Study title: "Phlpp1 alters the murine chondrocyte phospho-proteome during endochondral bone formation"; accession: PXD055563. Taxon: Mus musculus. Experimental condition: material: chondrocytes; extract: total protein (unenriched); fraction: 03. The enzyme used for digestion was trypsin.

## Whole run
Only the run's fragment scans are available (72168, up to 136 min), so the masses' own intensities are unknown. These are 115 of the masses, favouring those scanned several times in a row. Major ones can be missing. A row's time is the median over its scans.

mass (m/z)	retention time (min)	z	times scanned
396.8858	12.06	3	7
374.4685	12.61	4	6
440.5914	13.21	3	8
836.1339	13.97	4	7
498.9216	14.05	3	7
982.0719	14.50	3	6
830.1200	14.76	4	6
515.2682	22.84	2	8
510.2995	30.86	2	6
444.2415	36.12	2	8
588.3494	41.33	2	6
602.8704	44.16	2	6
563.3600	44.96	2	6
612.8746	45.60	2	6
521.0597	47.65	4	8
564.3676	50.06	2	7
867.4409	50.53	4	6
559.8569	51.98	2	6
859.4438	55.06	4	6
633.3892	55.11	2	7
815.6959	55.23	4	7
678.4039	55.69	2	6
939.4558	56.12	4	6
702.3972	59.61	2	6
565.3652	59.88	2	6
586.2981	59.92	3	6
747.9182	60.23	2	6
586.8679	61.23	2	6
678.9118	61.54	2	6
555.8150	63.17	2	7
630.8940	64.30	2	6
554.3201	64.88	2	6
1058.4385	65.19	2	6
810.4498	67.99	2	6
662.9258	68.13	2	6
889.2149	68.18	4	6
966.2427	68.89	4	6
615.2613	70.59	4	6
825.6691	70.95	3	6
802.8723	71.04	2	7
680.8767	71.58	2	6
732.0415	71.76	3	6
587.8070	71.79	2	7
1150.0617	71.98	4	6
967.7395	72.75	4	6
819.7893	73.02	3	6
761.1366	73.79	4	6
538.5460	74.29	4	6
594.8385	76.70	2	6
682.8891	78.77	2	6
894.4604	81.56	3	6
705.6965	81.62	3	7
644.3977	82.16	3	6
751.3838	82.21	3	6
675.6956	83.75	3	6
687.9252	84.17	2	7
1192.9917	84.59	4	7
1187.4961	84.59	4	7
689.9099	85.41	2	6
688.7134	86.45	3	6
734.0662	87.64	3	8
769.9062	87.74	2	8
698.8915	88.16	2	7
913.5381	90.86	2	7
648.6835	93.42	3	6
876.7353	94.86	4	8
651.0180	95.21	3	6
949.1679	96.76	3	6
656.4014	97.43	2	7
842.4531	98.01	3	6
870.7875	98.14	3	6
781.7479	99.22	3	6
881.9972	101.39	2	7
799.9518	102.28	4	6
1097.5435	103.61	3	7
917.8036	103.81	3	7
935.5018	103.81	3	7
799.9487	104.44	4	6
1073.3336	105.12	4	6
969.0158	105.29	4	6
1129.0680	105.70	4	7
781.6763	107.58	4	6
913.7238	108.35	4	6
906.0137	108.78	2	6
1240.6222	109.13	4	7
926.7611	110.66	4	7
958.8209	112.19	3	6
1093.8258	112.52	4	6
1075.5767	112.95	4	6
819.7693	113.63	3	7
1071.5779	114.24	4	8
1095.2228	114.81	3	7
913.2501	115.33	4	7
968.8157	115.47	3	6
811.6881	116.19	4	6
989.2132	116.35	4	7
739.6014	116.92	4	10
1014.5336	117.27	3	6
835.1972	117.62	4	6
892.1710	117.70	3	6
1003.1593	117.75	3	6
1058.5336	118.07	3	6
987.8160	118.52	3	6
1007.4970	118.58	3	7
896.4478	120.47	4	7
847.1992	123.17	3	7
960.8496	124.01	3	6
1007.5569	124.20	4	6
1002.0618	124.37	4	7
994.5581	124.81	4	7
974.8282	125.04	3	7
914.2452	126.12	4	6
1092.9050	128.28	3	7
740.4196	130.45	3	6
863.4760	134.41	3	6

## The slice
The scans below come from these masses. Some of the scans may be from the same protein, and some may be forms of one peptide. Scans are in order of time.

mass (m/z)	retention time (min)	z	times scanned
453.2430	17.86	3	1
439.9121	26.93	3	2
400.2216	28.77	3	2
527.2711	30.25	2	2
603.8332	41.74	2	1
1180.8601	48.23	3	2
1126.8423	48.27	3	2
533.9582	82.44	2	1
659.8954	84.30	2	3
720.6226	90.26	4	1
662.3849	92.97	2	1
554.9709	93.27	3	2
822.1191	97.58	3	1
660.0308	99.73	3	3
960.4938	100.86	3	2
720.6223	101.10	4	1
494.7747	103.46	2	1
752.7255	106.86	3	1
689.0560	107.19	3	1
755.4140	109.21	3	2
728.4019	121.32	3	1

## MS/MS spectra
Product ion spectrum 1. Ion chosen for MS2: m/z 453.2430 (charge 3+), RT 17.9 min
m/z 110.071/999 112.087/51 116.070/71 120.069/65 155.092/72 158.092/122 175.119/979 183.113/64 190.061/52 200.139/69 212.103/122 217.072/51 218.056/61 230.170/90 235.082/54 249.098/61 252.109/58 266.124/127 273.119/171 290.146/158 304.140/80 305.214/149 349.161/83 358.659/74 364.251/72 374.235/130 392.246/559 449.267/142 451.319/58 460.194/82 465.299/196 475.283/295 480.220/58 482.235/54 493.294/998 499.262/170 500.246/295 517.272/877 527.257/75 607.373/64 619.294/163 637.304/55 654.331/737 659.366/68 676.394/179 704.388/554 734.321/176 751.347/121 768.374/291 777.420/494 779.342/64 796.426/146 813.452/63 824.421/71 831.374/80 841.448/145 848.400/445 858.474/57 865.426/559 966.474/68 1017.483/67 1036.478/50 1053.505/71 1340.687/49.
Peak identities: 175.119 (y1); 290.146 (y2); 517.272 (y4); 654.331 (y5); 768.374 (y6); 865.426 (y7); 966.474 (y8); 392.246 (b1); 493.294 (b2); 704.388 (b4); 841.448 (b5); 158.092 (y1-NH3); 273.119 (y2-NH3); 499.262 (y4-H2O); 500.246 (y4-NH3); 637.304 (y5-NH3); 751.347 (y6-NH3); 848.400 (y7-NH3); 475.283 (b2-H2O); 824.421 (b5-NH3); 364.251 (a1); 465.299 (a2); 676.394 (a4); 813.452 (a5); 212.103 (internal-PN); 252.109 (internal-NH); 266.124 (internal-HQ); 349.161 (internal-PNH); 480.220 (internal-HQVD); 110.071 (Imm-H); 112.087 (Imm-R-NH3); 305.214 (whole tag)
Peptide call: [TMTpro]-STPNHQVDR
Est. probability: 99%

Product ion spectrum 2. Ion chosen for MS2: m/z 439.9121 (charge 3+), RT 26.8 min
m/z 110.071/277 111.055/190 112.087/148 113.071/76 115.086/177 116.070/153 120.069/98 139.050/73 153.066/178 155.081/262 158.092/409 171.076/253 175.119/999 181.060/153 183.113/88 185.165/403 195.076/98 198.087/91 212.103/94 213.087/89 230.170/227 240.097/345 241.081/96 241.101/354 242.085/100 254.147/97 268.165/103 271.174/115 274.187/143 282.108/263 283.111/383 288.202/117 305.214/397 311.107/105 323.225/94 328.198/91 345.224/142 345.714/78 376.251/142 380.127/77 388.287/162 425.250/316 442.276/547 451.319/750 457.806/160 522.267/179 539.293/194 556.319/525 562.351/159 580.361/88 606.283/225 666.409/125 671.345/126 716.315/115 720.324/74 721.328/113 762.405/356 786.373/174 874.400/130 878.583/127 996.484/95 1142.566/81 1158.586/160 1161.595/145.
Peak identities: 175.119 (y1); 288.202 (y2); 345.224 (y3); 442.276 (y4); 556.319 (y5); 671.345 (y6); 786.373 (y7); 376.251 (b1); 762.405 (b4); 158.092 (y1-NH3); 271.174 (y2-NH3); 328.198 (y3-NH3); 425.250 (y4-NH3); 539.293 (y5-NH3); 268.165 (internal-PGL); 112.087 (Imm-R-NH3); 305.214 (whole tag)
Peptide call: [TMTpro]-ARDDNPGLR
Est. probability: 99%

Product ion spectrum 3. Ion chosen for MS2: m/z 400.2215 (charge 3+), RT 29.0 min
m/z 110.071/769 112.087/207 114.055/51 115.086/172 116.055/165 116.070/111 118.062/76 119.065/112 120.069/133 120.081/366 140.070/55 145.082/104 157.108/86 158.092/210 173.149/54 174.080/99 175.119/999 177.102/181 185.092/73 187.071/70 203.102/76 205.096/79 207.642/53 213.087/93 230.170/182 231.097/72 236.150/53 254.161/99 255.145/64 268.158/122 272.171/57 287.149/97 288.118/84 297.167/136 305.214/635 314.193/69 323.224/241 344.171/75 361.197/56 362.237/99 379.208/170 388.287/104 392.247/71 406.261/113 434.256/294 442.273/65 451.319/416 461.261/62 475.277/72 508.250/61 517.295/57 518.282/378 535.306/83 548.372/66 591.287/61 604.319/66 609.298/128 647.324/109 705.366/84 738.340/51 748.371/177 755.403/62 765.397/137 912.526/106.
Peak identities: 175.119 (y1); 268.158 (y4++); 765.397 (y6); 434.256 (b1); 535.306 (b2); 157.108 (y1-H2O); 158.092 (y1-NH3); 314.193 (y2-NH3); 461.261 (y3-NH3); 518.282 (y4-NH3); 647.324 (y5-NH3); 748.371 (y6-NH3); 517.295 (b2-H2O); 406.261 (a1); 288.118 (internal-TEG); 361.197 (internal-GFR); 112.087 (Imm-R-NH3); 120.081 (Imm-F); 305.214 (whole tag)
Peptide call: [TMTpro]-ETEGFRR
Est. probability: 90%

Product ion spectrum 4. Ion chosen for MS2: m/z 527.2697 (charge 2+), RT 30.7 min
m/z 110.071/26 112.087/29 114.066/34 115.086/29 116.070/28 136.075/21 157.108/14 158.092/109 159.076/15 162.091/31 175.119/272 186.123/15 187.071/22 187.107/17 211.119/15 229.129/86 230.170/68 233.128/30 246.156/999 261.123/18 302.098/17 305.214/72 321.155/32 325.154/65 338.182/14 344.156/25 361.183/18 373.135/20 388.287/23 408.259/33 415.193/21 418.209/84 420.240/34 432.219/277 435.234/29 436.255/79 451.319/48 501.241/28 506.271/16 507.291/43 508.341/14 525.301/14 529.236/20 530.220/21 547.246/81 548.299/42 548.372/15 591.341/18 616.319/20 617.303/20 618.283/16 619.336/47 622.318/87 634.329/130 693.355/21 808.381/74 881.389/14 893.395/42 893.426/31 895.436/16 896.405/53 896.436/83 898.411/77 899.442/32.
Peak identities: 175.119 (y1); 246.156 (y2); 361.183 (y3); 432.219 (y4); 547.246 (y5); 618.283 (y6); 436.255 (b1); 507.291 (b2); 622.318 (b3); 693.355 (b4); 808.381 (b5); 157.108 (y1-H2O); 158.092 (y1-NH3); 229.129 (y2-NH3); 344.156 (y3-NH3); 415.193 (y4-NH3); 529.236 (y5-H2O); 530.220 (y5-NH3); 408.259 (a1); 159.076 (internal-AN[Deamidated]-CO); 187.071 (internal-AN[Deamidated]); 302.098 (internal-N[Deamidated]AD); 373.135 (internal-AN[Deamidated]AD); 112.087 (Imm-R-NH3); 305.214 (whole tag)
Peptide call: [TMTpro]-MAN[Deamidated]ADAR
Est. probability: 99%

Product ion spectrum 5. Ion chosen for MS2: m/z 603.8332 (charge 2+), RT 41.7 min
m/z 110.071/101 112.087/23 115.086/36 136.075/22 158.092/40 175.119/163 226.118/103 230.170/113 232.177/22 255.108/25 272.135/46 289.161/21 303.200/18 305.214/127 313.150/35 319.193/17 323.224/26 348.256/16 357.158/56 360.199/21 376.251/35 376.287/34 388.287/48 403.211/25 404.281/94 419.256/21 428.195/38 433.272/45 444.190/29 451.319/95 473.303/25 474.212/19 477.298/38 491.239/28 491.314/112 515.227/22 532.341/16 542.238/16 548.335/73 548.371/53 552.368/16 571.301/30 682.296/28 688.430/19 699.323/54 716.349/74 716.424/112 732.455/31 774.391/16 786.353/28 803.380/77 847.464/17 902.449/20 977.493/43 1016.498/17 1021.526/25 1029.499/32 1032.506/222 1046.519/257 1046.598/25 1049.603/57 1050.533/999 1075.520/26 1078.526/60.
Peak identities: 175.119 (y1); 289.161 (y2); 360.199 (y3); 491.239 (y4); 716.349 (y6); 803.380 (y7); 404.281 (b1); 491.314 (b2); 716.424 (b4); 847.464 (b5); 158.092 (y1-NH3); 272.135 (y2-NH3); 474.212 (y4-NH3); 699.323 (y6-NH3); 786.353 (y7-NH3); 473.303 (b2-H2O); 376.287 (a1); 688.430 (a4); 313.150 (internal-SPQ); 357.158 (internal-PQM); 428.195 (internal-PQMA); 444.190 (internal-SPQM); 542.238 (internal-PQMAN); 112.087 (Imm-R-NH3); 305.214 (whole tag)
Peptide call: [TMTpro]-VSPQMANR
Est. probability: 99%

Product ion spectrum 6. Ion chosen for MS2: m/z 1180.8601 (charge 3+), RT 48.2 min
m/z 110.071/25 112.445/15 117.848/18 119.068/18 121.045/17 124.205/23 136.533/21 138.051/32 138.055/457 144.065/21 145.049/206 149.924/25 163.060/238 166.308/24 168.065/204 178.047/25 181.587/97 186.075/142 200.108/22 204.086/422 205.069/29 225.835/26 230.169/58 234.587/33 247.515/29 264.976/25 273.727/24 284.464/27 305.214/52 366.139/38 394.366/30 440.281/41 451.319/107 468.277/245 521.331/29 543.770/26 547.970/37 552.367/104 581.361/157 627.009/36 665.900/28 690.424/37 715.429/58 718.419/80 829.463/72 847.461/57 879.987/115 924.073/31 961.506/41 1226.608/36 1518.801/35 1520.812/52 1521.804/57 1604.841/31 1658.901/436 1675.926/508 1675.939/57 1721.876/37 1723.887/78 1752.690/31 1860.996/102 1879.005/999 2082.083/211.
Peak identities: 451.319 (y1); 552.367 (y2); 715.429 (y3); 468.277 (b1); 581.361 (b2); 718.419 (b3); 847.461 (b4); 961.506 (b5); 440.281 (a1); 690.424 (a3); 138.055 (oxonium HexNAc fragment); 144.065 (oxonium HexNAc fragment); 168.065 (oxonium HexNAc-2H2O); 186.075 (oxonium HexNAc-H2O); 204.086 (oxonium HexNAc); 366.139 (oxonium HexHexNAc); 627.009 (Y1+++); 1675.926 (Y0); 1879.005 (Y1); 2082.083 (Y2); 110.071 (Imm-H); 305.214 (whole tag)
Peptide call: [TMTpro]-YIHEN[Glycan:HexNAc2Hex9]YTK[TMTpro]
Est. probability: 90%

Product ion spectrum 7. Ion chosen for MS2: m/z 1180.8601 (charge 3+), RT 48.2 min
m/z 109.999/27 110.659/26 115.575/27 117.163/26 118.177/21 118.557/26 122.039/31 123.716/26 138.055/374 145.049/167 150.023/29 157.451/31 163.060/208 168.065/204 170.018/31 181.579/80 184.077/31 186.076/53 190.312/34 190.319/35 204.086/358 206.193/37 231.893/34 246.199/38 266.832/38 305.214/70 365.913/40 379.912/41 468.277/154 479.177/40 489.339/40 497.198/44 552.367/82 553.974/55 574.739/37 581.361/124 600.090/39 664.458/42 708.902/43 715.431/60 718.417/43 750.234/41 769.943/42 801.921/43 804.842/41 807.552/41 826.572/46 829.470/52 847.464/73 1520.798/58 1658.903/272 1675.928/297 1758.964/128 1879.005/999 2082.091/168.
Peak identities: 552.367 (y2); 715.431 (y3); 829.470 (y4); 468.277 (b1); 581.361 (b2); 718.417 (b3); 847.464 (b4); 138.055 (oxonium HexNAc fragment); 168.065 (oxonium HexNAc-2H2O); 186.076 (oxonium HexNAc-H2O); 204.086 (oxonium HexNAc); 1675.928 (Y0); 1879.005 (Y1); 2082.091 (Y2); 305.214 (whole tag)
Peptide call: [TMTpro]-YIHEN[Glycan:HexNAc2Hex9]YTK[TMTpro]
Est. probability: 90%

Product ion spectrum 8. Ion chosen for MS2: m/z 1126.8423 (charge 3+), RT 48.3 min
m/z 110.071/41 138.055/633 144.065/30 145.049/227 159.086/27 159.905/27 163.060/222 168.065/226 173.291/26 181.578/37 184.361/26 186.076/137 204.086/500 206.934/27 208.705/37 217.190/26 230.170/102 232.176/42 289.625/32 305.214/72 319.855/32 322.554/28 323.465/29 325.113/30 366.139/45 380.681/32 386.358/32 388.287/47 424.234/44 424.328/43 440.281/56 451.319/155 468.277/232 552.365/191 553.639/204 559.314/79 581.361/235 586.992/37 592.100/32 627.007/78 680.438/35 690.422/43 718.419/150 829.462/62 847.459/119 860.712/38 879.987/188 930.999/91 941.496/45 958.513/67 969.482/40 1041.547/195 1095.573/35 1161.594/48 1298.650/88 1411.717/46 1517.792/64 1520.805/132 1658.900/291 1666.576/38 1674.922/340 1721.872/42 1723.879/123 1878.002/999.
Peak identities: 451.319 (y1); 552.365 (y2); 958.513 (y5); 1095.573 (y6); 468.277 (b1); 581.361 (b2); 718.419 (b3); 847.459 (b4); 424.234 (b4++); 941.496 (y5-NH3); 440.281 (a1); 690.422 (a3); 138.055 (oxonium HexNAc fragment); 144.065 (oxonium HexNAc fragment); 168.065 (oxonium HexNAc-2H2O); 186.076 (oxonium HexNAc-H2O); 204.086 (oxonium HexNAc); 366.139 (oxonium HexHexNAc); 559.314 (Y0+++); 627.007 (Y1+++); 1041.547 (Y2++); 110.071 (Imm-H); 305.214 (whole tag)
Peptide call: [TMTpro]-YIHEN[Glycan:HexNAc2Hex8]YTK[TMTpro]
Est. probability: 90%

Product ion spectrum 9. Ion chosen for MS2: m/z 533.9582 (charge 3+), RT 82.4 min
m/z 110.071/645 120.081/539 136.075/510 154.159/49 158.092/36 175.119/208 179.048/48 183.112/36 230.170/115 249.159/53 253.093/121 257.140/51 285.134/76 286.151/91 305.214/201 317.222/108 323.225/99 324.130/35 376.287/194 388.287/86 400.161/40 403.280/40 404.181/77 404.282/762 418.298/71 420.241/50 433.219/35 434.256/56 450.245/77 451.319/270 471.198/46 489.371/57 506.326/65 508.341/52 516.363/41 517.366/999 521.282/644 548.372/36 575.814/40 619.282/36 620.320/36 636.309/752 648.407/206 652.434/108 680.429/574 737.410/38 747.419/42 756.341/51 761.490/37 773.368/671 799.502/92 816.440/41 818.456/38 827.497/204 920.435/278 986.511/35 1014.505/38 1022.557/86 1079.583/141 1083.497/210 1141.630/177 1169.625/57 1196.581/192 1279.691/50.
Peak identities: 175.119 (y1); 450.245 (y3); 521.282 (y4); 636.309 (y5); 773.368 (y6); 920.435 (y7); 1083.497 (y8); 1196.581 (y9); 404.282 (b1); 517.366 (b2); 680.429 (b3); 827.497 (b4); 1079.583 (b6); 575.814 (b7++); 158.092 (y1-NH3); 286.151 (y2-NH3); 433.219 (y3-NH3); 619.282 (y5-NH3); 756.341 (y6-NH3); 376.287 (a1); 489.371 (a2); 652.434 (a3); 799.502 (a4); 253.093 (internal-HD); 257.140 (internal-FH-CO); 285.134 (internal-FH); 324.130 (internal-HDA); 400.161 (internal-FHD); 471.198 (internal-FHDA); 110.071 (Imm-H); 120.081 (Imm-F); 136.075 (Imm-Y); 305.214 (whole tag)
Peptide call: [TMTpro]-VIYFHDAFQR
Est. probability: 99%

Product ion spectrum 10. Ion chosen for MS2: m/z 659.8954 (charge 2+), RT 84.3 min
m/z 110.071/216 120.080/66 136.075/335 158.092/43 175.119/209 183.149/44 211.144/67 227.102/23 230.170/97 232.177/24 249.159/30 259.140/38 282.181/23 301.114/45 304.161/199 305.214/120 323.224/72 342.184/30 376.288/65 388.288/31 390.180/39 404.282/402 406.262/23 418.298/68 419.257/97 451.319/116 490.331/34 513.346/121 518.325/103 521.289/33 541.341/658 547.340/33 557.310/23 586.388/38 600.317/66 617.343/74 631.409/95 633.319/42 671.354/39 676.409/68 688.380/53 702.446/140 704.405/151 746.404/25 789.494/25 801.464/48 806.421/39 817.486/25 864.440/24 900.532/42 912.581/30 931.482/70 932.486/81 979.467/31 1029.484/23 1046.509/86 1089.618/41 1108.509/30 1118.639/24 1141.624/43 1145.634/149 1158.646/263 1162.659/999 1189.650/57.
Peak identities: 175.119 (y1); 617.343 (y5); 688.380 (y6); 801.464 (y7); 900.532 (y8); 419.257 (b1); 518.325 (b2); 631.409 (b3); 702.446 (b4); 912.581 (b6); 158.092 (y1-NH3); 259.140 (y2-NH3); 390.180 (y3-NH3); 600.317 (y5-NH3); 671.354 (y6-NH3); 490.331 (a2); 305.214 (whole tag)
Peptide call: [TMTpro]-NVIAPLMTR
Est. probability: 99%

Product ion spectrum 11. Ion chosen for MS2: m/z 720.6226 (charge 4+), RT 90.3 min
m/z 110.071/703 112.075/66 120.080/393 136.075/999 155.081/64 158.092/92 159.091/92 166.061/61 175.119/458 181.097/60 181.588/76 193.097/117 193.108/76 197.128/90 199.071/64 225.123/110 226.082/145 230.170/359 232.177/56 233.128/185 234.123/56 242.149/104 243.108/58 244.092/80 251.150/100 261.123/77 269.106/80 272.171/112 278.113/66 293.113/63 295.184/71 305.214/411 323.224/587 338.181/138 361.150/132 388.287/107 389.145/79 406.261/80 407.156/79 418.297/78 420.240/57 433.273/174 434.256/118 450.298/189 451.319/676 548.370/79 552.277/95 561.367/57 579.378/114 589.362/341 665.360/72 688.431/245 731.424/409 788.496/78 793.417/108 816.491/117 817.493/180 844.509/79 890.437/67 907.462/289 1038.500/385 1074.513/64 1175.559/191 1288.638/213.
Peak identities: 175.119 (y1); 552.277 (y4); 665.360 (y5); 793.417 (y6); 907.462 (y7); 1038.500 (y8); 1175.559 (y9); 1288.638 (y10); 418.297 (b1); 158.092 (y1-NH3); 890.437 (y7-NH3); 243.108 (internal-QGG); 278.113 (internal-GGY); 389.145 (internal-YEN-H2O); 407.156 (internal-YEN); 110.071 (Imm-H); 120.080 (Imm-F); 136.075 (Imm-Y); 305.214 (whole tag)
Peptide call: [TMTpro]-IQGGYENVPTIDIHMNQITFER
Est. probability: 90%

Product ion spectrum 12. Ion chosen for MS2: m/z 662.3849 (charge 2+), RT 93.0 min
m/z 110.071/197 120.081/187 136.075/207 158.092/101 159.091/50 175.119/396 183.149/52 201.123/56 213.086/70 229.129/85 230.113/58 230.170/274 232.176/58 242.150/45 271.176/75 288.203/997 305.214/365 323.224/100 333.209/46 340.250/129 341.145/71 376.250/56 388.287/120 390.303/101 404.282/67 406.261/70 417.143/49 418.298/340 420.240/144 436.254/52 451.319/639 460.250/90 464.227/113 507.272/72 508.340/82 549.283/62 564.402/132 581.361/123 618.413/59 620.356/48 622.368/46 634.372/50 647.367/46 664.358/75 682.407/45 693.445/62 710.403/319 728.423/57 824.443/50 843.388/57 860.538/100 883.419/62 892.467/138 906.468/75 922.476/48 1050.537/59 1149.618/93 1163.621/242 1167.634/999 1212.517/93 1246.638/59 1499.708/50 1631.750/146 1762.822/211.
Peak identities: 175.119 (y1); 464.227 (y4); 906.468 (y8); 418.298 (b1); 618.413 (b3); 860.538 (b5); 158.092 (y1-NH3); 390.303 (a1); 305.214 (whole tag)
Peptide call: [TMTpro]-ILSLEMASR
Est. probability: 90%

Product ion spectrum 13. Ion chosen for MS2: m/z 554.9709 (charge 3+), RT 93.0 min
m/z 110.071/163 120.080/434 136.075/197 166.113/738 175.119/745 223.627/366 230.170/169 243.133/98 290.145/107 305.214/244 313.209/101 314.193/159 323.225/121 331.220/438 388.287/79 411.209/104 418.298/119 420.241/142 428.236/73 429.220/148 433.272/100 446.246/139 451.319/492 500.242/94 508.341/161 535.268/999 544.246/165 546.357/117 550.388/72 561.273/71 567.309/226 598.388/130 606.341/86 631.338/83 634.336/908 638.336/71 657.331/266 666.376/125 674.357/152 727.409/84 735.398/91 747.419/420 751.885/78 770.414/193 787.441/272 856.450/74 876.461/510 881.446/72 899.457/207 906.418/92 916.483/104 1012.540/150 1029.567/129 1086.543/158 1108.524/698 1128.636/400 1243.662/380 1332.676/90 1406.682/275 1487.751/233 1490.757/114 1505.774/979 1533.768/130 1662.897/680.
Peak identities: 175.119 (y1); 331.220 (y2); 166.113 (y2++); 446.246 (y3); 223.627 (y3++); 561.273 (y4); 674.357 (y5); 787.441 (y6); 916.483 (y7); 1029.567 (y8); 1128.636 (y9); 1243.662 (y10); 420.241 (b1); 535.268 (b2); 634.336 (b3); 747.419 (b4); 876.461 (b5); 1332.676 (b9); 313.209 (y2-H2O); 314.193 (y2-NH3); 428.236 (y3-H2O); 429.220 (y3-NH3); 544.246 (y4-NH3); 657.331 (y5-NH3); 770.414 (y6-NH3); 899.457 (y7-NH3); 1012.540 (y8-NH3); 606.341 (a3); 1662.897 (precursor); 243.133 (internal-LE); 500.242 (internal-LDDR); 305.214 (whole tag)
Peptide call: [TMTpro]-DDVLEILDDRR
Est. probability: 99%

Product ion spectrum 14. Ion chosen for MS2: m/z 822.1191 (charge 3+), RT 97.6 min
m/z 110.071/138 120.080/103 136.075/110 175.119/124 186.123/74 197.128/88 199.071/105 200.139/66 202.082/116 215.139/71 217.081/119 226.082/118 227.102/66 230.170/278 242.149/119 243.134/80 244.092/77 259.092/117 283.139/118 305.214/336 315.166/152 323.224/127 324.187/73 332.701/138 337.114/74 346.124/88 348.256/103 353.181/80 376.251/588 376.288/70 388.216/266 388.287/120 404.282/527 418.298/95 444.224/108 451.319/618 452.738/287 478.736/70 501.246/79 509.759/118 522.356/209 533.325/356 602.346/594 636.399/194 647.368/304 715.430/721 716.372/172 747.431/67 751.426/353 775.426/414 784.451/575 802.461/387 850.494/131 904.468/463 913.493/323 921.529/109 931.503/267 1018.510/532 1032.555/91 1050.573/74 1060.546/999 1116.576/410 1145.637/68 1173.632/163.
Peak identities: 451.319 (y1); 522.356 (y2); 636.399 (y3); 751.426 (y4); 850.494 (y5); 921.529 (y6); 1050.573 (y7); 376.251 (b1); 602.346 (b3); 715.430 (b4); 802.461 (b5); 931.503 (b6); 1060.546 (b7); 1173.632 (b8); 1032.555 (y7-H2O); 1145.637 (y8-H2O); 784.451 (b5-H2O); 913.493 (b6-H2O); 348.256 (a1); 199.071 (internal-SE-H2O); 215.139 (internal-EL-CO); 217.081 (internal-SE); 227.102 (internal-PE); 242.149 (internal-IQ); 243.134 (internal-EL); 259.092 (internal-EE); 346.124 (internal-SEE); 305.214 (whole tag)
Peptide call: [TMTpro]-APELSEEIQLEAVDNAK[TMTpro]
Est. probability: 99%

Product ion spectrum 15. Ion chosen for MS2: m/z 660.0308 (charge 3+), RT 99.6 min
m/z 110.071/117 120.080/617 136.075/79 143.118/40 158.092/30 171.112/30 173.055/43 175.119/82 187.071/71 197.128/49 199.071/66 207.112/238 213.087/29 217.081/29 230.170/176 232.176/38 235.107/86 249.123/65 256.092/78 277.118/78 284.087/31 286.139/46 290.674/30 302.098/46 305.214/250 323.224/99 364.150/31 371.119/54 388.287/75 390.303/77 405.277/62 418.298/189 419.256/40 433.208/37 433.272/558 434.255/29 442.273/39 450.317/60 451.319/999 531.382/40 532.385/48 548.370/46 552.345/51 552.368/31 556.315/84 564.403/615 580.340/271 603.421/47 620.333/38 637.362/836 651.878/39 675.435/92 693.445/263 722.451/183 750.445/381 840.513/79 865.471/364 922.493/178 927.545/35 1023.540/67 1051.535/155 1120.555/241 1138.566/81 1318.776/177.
Peak identities: 451.319 (y1); 564.403 (y2); 693.445 (y3); 840.513 (y4); 927.545 (y5); 433.272 (b1); 580.340 (b2); 637.362 (b3); 750.445 (b4); 865.471 (b5); 922.493 (b6); 1051.535 (b7); 1138.566 (b8); 675.435 (y3-H2O); 620.333 (b3-NH3); 1120.555 (b8-H2O); 405.277 (a1); 552.345 (a2); 722.451 (a4); 1023.540 (a7); 143.118 (internal-GI-CO); 171.112 (internal-GI); 173.055 (internal-DG); 187.071 (internal-GE); 199.071 (internal-ES-H2O); 207.112 (internal-SF-CO); 217.081 (internal-ES); 235.107 (internal-SF); 249.123 (internal-FE-CO); 277.118 (internal-FE); 284.087 (internal-DGE-H2O); 286.139 (internal-GID); 302.098 (internal-DGE); 364.150 (internal-ESF); 433.208 (internal-FGID); 120.080 (Imm-F); 305.214 (whole tag)
Peptide call: [TMTpro]-QFGIDGESFELK[TMTpro]
Est. probability: 99%

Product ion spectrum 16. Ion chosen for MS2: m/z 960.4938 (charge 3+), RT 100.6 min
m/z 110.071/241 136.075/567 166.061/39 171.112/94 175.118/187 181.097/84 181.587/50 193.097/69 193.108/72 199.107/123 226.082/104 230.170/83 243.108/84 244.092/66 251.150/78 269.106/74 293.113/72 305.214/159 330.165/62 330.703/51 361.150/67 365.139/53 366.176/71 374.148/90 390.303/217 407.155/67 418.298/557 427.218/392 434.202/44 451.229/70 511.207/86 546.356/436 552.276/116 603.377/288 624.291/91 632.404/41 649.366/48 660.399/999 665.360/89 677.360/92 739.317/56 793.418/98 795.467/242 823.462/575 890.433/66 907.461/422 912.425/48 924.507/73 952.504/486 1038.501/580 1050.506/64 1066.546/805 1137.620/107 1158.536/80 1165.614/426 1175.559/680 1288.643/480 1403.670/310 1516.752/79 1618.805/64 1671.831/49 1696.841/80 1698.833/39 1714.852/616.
The same neutral mass as scan 11, in a different charge state, but 10 min later. Recurring here: scan 11's y1, y4, y5, y6, y7, y8, y9 and y10.
Peak identities: 175.118 (y1); 451.229 (y3); 552.276 (y4); 665.360 (y5); 793.418 (y6); 907.461 (y7); 1038.501 (y8); 1175.559 (y9); 1288.643 (y10); 1403.670 (y11); 1516.752 (y12); 1714.852 (y14); 418.298 (b1); 546.356 (b2); 603.377 (b3); 660.399 (b4); 823.462 (b5); 952.504 (b6); 1066.546 (b7); 1165.614 (b8); 434.202 (y3-NH3); 890.433 (y7-NH3); 1158.536 (y9-NH3); 1696.841 (y14-H2O); 390.303 (a1); 632.404 (a4); 795.467 (a5); 924.507 (a6); 1137.620 (a8); 171.112 (internal-PT-CO); 181.097 (internal-PT-H2O); 199.107 (internal-PT); 226.082 (internal-EN-H2O); 243.108 (internal-NQ); 244.092 (internal-EN); 251.150 (internal-IH); 269.106 (internal-HM); 293.113 (internal-YE); 330.165 (internal-TID); 366.176 (internal-DIH); 374.148 (internal-MNQ); 407.155 (internal-YEN); 427.218 (internal-PTID); 511.207 (internal-HMNQ); 677.360 (internal-PTIDIH); 110.071 (Imm-H); 136.075 (Imm-Y); 305.214 (whole tag)
Peptide call: [TMTpro]-IQGGYENVPTIDIHMNQITFER
Est. probability: 99%

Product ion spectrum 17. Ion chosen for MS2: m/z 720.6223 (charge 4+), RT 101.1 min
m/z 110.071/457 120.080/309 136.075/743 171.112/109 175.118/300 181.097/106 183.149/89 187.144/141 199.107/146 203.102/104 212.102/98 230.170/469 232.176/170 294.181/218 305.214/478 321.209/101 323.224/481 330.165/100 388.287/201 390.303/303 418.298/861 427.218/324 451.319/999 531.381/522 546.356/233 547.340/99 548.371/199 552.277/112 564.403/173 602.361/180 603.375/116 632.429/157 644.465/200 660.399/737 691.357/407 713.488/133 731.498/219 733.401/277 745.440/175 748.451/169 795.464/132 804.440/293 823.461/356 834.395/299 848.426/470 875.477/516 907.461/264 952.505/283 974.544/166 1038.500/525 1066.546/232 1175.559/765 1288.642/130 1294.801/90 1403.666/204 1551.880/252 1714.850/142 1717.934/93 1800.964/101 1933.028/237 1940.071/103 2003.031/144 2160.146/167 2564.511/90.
The same neutral mass as scan 16, at another charge. Shared peaks include scan 16's y1, y4, y7, y8, y9, y10, y11 and y14.
Peak identities: 175.118 (y1); 552.277 (y4); 907.461 (y7); 1038.500 (y8); 1175.559 (y9); 1288.642 (y10); 1403.666 (y11); 1714.850 (y14); 418.298 (b1); 546.356 (b2); 603.375 (b3); 660.399 (b4); 823.461 (b5); 952.505 (b6); 1066.546 (b7); 390.303 (a1); 795.464 (a5); 171.112 (internal-PT-CO); 181.097 (internal-PT-H2O); 199.107 (internal-PT); 330.165 (internal-TID); 427.218 (internal-PTID); 110.071 (Imm-H); 120.080 (Imm-F); 136.075 (Imm-Y); 305.214 (whole tag)
Peptide call: [TMTpro]-IQGGYENVPTIDIHMNQITFER
Est. probability: 99%

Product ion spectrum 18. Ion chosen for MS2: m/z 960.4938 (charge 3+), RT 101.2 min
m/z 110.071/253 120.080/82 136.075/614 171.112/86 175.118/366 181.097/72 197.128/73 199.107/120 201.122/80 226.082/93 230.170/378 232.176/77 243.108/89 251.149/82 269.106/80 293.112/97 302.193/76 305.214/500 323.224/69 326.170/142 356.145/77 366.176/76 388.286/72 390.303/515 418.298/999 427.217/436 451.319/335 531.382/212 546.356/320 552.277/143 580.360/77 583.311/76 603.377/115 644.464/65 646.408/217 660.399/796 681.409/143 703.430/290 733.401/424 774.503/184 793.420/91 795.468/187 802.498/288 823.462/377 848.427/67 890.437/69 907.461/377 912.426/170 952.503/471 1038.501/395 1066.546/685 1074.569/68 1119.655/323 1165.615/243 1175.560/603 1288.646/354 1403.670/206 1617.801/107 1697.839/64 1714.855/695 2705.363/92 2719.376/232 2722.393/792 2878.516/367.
Same precursor as scan 16. Recurring here: scan 16's y4, y6, y7, y8, y9, y10, y11 and y14.
Peak identities: 175.118 (y1); 552.277 (y4); 793.420 (y6); 907.461 (y7); 1038.501 (y8); 1175.560 (y9); 1288.646 (y10); 1403.670 (y11); 1617.801 (y13); 1714.855 (y14); 418.298 (b1); 546.356 (b2); 603.377 (b3); 660.399 (b4); 823.462 (b5); 952.503 (b6); 1066.546 (b7); 1165.615 (b8); 2705.363 (b21); 890.437 (y7-NH3); 1697.839 (y14-NH3); 390.303 (a1); 795.468 (a5); 171.112 (internal-PT-CO); 181.097 (internal-PT-H2O); 197.128 (internal-VP); 199.107 (internal-PT); 243.108 (internal-NQ); 251.149 (internal-IH); 269.106 (internal-HM); 293.112 (internal-YE); 366.176 (internal-DIH); 427.217 (internal-PTID); 110.071 (Imm-H); 120.080 (Imm-F); 136.075 (Imm-Y); 305.214 (whole tag)
Peptide call: [TMTpro]-IQGGYENVPTIDIHMNQITFER
Est. probability: 99%

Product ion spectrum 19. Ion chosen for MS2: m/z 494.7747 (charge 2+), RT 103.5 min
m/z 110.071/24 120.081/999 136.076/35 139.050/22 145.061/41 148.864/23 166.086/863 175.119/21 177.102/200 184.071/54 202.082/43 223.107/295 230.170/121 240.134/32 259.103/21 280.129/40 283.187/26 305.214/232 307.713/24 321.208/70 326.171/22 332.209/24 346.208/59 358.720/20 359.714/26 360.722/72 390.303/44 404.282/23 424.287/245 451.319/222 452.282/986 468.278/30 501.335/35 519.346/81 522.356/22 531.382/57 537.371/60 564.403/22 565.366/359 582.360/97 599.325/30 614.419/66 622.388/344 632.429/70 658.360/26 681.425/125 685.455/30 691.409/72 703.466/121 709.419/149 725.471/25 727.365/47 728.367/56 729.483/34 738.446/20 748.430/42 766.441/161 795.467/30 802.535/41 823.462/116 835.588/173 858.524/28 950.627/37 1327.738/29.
Peak identities: 166.086 (y1); 223.107 (y2); 280.129 (y3); 452.282 (b1); 565.366 (b2); 622.388 (b3); 709.419 (b4); 766.441 (b5); 823.462 (b6); 691.409 (b4-H2O); 748.430 (b5-H2O); 424.287 (a1); 537.371 (a2); 681.425 (a4); 738.446 (a5); 795.467 (a6); 145.061 (internal-GS); 184.071 (internal-GSG-H2O); 202.082 (internal-GSG); 259.103 (internal-GSGG); 120.081 (Imm-F); 305.214 (whole tag)
Peptide call: [TMTpro]-FLGSGGF
Est. probability: 99%

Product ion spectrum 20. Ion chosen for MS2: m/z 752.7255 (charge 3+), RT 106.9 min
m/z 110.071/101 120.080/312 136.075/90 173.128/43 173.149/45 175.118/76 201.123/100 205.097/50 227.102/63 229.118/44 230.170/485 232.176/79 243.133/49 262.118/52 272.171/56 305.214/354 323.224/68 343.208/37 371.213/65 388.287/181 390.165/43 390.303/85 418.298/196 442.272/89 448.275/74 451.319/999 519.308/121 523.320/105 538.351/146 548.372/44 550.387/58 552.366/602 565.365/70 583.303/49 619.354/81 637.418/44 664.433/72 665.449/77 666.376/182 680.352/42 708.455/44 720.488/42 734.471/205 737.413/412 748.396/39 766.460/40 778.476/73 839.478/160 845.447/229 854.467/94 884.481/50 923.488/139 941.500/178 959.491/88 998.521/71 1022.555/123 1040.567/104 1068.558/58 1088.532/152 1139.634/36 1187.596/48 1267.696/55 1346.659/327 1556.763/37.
Peak identities: 175.118 (y1); 272.171 (y2); 343.208 (y3); 619.354 (y5); 748.396 (y6); 845.447 (y7); 959.491 (y8); 1088.532 (y9); 1187.596 (y10); 519.308 (b2); 666.376 (b3); 737.413 (b4); 884.481 (b5); 941.500 (b6); 998.521 (b7); 923.488 (b6-H2O); 262.118 (internal-FGG); 390.165 (internal-PEY); 120.080 (Imm-F); 136.075 (Imm-Y); 305.214 (whole tag)
Peptide call: [TMTpro]-DVFAFGGAVENPEYLAPR
Est. probability: 99%
Probable co-eluting peptide: [TMTpro]-HPSVESVVQC[Carbamidomethyl]EIDEDVIEVSK[TMTpro], 4+, precursor 752.40. Ions: 451.319 (y1); 538.351 (y2); 637.418 (y3); 766.460 (y4); 854.467 (b5); 1040.567 (b7); 1139.634 (b8); 1267.696 (b9); 1556.763 (b11)

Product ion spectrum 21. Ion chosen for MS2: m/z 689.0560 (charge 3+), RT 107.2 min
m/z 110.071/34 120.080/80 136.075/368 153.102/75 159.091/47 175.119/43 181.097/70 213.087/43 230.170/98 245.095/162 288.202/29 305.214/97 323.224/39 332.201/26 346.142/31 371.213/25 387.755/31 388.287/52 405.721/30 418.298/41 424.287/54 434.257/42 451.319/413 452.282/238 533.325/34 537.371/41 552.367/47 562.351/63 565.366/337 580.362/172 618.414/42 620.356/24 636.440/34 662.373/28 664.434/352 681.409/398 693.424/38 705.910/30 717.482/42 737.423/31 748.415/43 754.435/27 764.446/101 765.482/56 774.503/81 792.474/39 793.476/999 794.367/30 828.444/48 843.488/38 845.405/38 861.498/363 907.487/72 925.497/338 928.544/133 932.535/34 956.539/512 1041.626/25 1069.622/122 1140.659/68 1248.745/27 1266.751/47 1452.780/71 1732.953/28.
Peak identities: 451.319 (y1); 580.362 (y2); 681.409 (y3); 828.444 (y4); 925.497 (y5); 452.282 (b1); 565.366 (b2); 664.434 (b3); 793.476 (b4); 956.539 (b5); 1069.622 (b6); 1140.659 (b7); 562.351 (y2-H2O); 332.201 (y3-H2O++); 764.446 (y4-CH4SO); 405.721 (y4-H2O++); 861.498 (y5-CH4SO); 907.487 (y5-H2O); 932.535 (y6-CH4SO); 424.287 (a1); 537.371 (a2); 636.440 (a3); 765.482 (a4); 928.544 (a5); 1041.626 (a6); 245.095 (internal-PM[Oxidation]); 346.142 (internal-PM[Oxidation]T); 120.080 (Imm-F); 136.075 (Imm-Y); 305.214 (whole tag)
Peptide call: [TMTpro]-FLVEYIAPM[Oxidation]TEK[TMTpro]
Est. probability: 99%

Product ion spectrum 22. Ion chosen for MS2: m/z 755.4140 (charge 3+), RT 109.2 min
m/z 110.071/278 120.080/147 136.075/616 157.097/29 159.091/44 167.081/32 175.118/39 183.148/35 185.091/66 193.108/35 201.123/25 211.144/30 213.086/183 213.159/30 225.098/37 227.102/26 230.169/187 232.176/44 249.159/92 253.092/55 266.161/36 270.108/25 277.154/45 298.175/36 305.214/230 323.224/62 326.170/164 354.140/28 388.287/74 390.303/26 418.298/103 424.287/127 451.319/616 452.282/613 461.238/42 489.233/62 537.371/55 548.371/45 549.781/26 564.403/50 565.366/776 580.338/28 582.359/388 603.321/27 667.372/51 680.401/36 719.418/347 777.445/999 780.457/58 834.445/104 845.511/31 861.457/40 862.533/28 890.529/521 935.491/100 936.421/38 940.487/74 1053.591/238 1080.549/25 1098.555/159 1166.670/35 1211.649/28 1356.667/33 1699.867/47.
Peak identities: 451.319 (y1); 582.359 (y2); 719.418 (y3); 834.445 (y4); 935.491 (y5); 1098.555 (y6); 549.781 (y6++); 1211.649 (y7); 1699.867 (y11); 452.282 (b1); 565.366 (b2); 777.445 (b4); 890.529 (b5); 1053.591 (b6); 1166.670 (b7); 1080.549 (y6-H2O); 424.287 (a1); 537.371 (a2); 862.533 (a5); 183.148 (internal-IP-CO); 185.091 (internal-PD-CO); 211.144 (internal-IP); 213.086 (internal-PD); 225.098 (internal-DH-CO); 249.159 (internal-IY-CO); 253.092 (internal-DH); 277.154 (internal-IY); 326.170 (internal-IPD); 354.140 (internal-TDH); 489.233 (internal-PDIY); 110.071 (Imm-H); 120.080 (Imm-F); 136.075 (Imm-Y); 305.214 (whole tag)
Peptide call: [TMTpro]-FIPDIYIYTDHMK[TMTpro]
Est. probability: 99%

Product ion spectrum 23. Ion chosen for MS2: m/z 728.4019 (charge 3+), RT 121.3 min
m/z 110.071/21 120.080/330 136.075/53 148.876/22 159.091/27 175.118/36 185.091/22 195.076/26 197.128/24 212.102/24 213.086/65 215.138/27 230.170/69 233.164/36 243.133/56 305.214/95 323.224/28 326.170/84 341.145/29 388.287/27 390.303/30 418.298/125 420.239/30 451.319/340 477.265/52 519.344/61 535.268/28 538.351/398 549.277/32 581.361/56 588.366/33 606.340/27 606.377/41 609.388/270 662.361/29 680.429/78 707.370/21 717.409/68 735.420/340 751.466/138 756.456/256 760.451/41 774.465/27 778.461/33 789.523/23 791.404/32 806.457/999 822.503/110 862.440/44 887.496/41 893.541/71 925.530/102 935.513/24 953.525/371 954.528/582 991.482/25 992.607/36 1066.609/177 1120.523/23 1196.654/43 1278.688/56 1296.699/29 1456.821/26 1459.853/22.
Peak identities: 451.319 (y1); 538.351 (y2); 609.388 (y3); 756.456 (y4); 887.496 (y5); 418.298 (b1); 519.344 (b2); 606.377 (b3); 735.420 (b4); 806.457 (b5); 953.525 (b6); 1066.609 (b7); 1296.699 (b9); 588.366 (b3-H2O); 717.409 (b4-H2O); 935.513 (b6-H2O); 1278.688 (b9-H2O); 390.303 (a1); 778.461 (a5); 925.530 (a6); 215.138 (internal-IE-CO); 243.133 (internal-IE); 120.080 (Imm-F); 305.214 (whole tag)
Peptide call: [TMTpro]-LTSEAFIETMFASK[TMTpro]
Est. probability: 99%

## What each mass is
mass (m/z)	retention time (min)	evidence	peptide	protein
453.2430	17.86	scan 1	[TMTpro]-STPNHQVDR	Eps8
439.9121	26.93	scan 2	[TMTpro]-ARDDNPGLR	Rcl1
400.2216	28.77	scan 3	[TMTpro]-ETEGFRR	Plod1
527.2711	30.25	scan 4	[TMTpro]-MAN[Deamidated]ADAR	Plod1
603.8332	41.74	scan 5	[TMTpro]-VSPQMANR	Rcl1
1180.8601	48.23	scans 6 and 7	[TMTpro]-YIHEN[Glycan:HexNAc2Hex9]YTK[TMTpro]	Plod1
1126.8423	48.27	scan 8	[TMTpro]-YIHEN[Glycan:HexNAc2Hex8]YTK[TMTpro]	Plod1
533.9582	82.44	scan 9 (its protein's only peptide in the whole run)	[TMTpro]-VIYFHDAFQR	Layn (rests on one peptide)
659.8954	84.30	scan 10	[TMTpro]-NVIAPLMTR	Plod1
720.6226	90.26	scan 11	[TMTpro]-IQGGYENVPTIDIHMNQITFER	Plod1
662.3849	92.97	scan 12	[TMTpro]-ILSLEMASR	Mrps15
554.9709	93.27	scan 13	[TMTpro]-DDVLEILDDRR	Eps8
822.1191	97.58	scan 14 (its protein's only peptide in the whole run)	[TMTpro]-APELSEEIQLEAVDNAK[TMTpro]	Champ1 (rests on one peptide)
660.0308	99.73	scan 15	[TMTpro]-QFGIDGESFELK[TMTpro]	Rcl1
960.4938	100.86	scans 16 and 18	[TMTpro]-IQGGYENVPTIDIHMNQITFER	Plod1
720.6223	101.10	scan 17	[TMTpro]-IQGGYENVPTIDIHMNQITFER	Plod1
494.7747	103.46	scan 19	[TMTpro]-FLGSGGF	Plod1
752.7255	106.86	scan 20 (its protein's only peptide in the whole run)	[TMTpro]-DVFAFGGAVENPEYLAPR	Erbb2 (rests on one peptide)
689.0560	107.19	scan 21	[TMTpro]-FLVEYIAPM[Oxidation]TEK[TMTpro]	Plod1
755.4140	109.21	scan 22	[TMTpro]-FIPDIYIYTDHMK[TMTpro]	Rcl1
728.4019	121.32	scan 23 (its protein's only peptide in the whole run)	[TMTpro]-LTSEAFIETMFASK[TMTpro]	Xpnpep3 (rests on one peptide)

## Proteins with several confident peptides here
- Scans 1 and 13: 2 peptides of Epidermal growth factor receptor kinase substrate 8 (Eps8, Q08509). These scans cover residues 514-522 and 554-564 of its 821 residues.
- Scans 2, 5, 15 and 22: 4 peptides of RNA 3'-terminal phosphate cyclase-like protein (Rcl1, Q9JJT0). These scans cover residues 37-45, 142-153, 200-207 and 219-231 of its 373 residues.
- Scans 3, 4, 6, 7, 8, 10, 11, 16, 17, 18, 19 and 21: 7 peptides of Procollagen-lysine,2-oxoglutarate 5-dioxygenase 1 (Plod1, Q9R0E2). These scans cover residues 37-43, 152-158, 357-363, 403-411, 535-542, 590-611 and 616-627 of its 728 residues.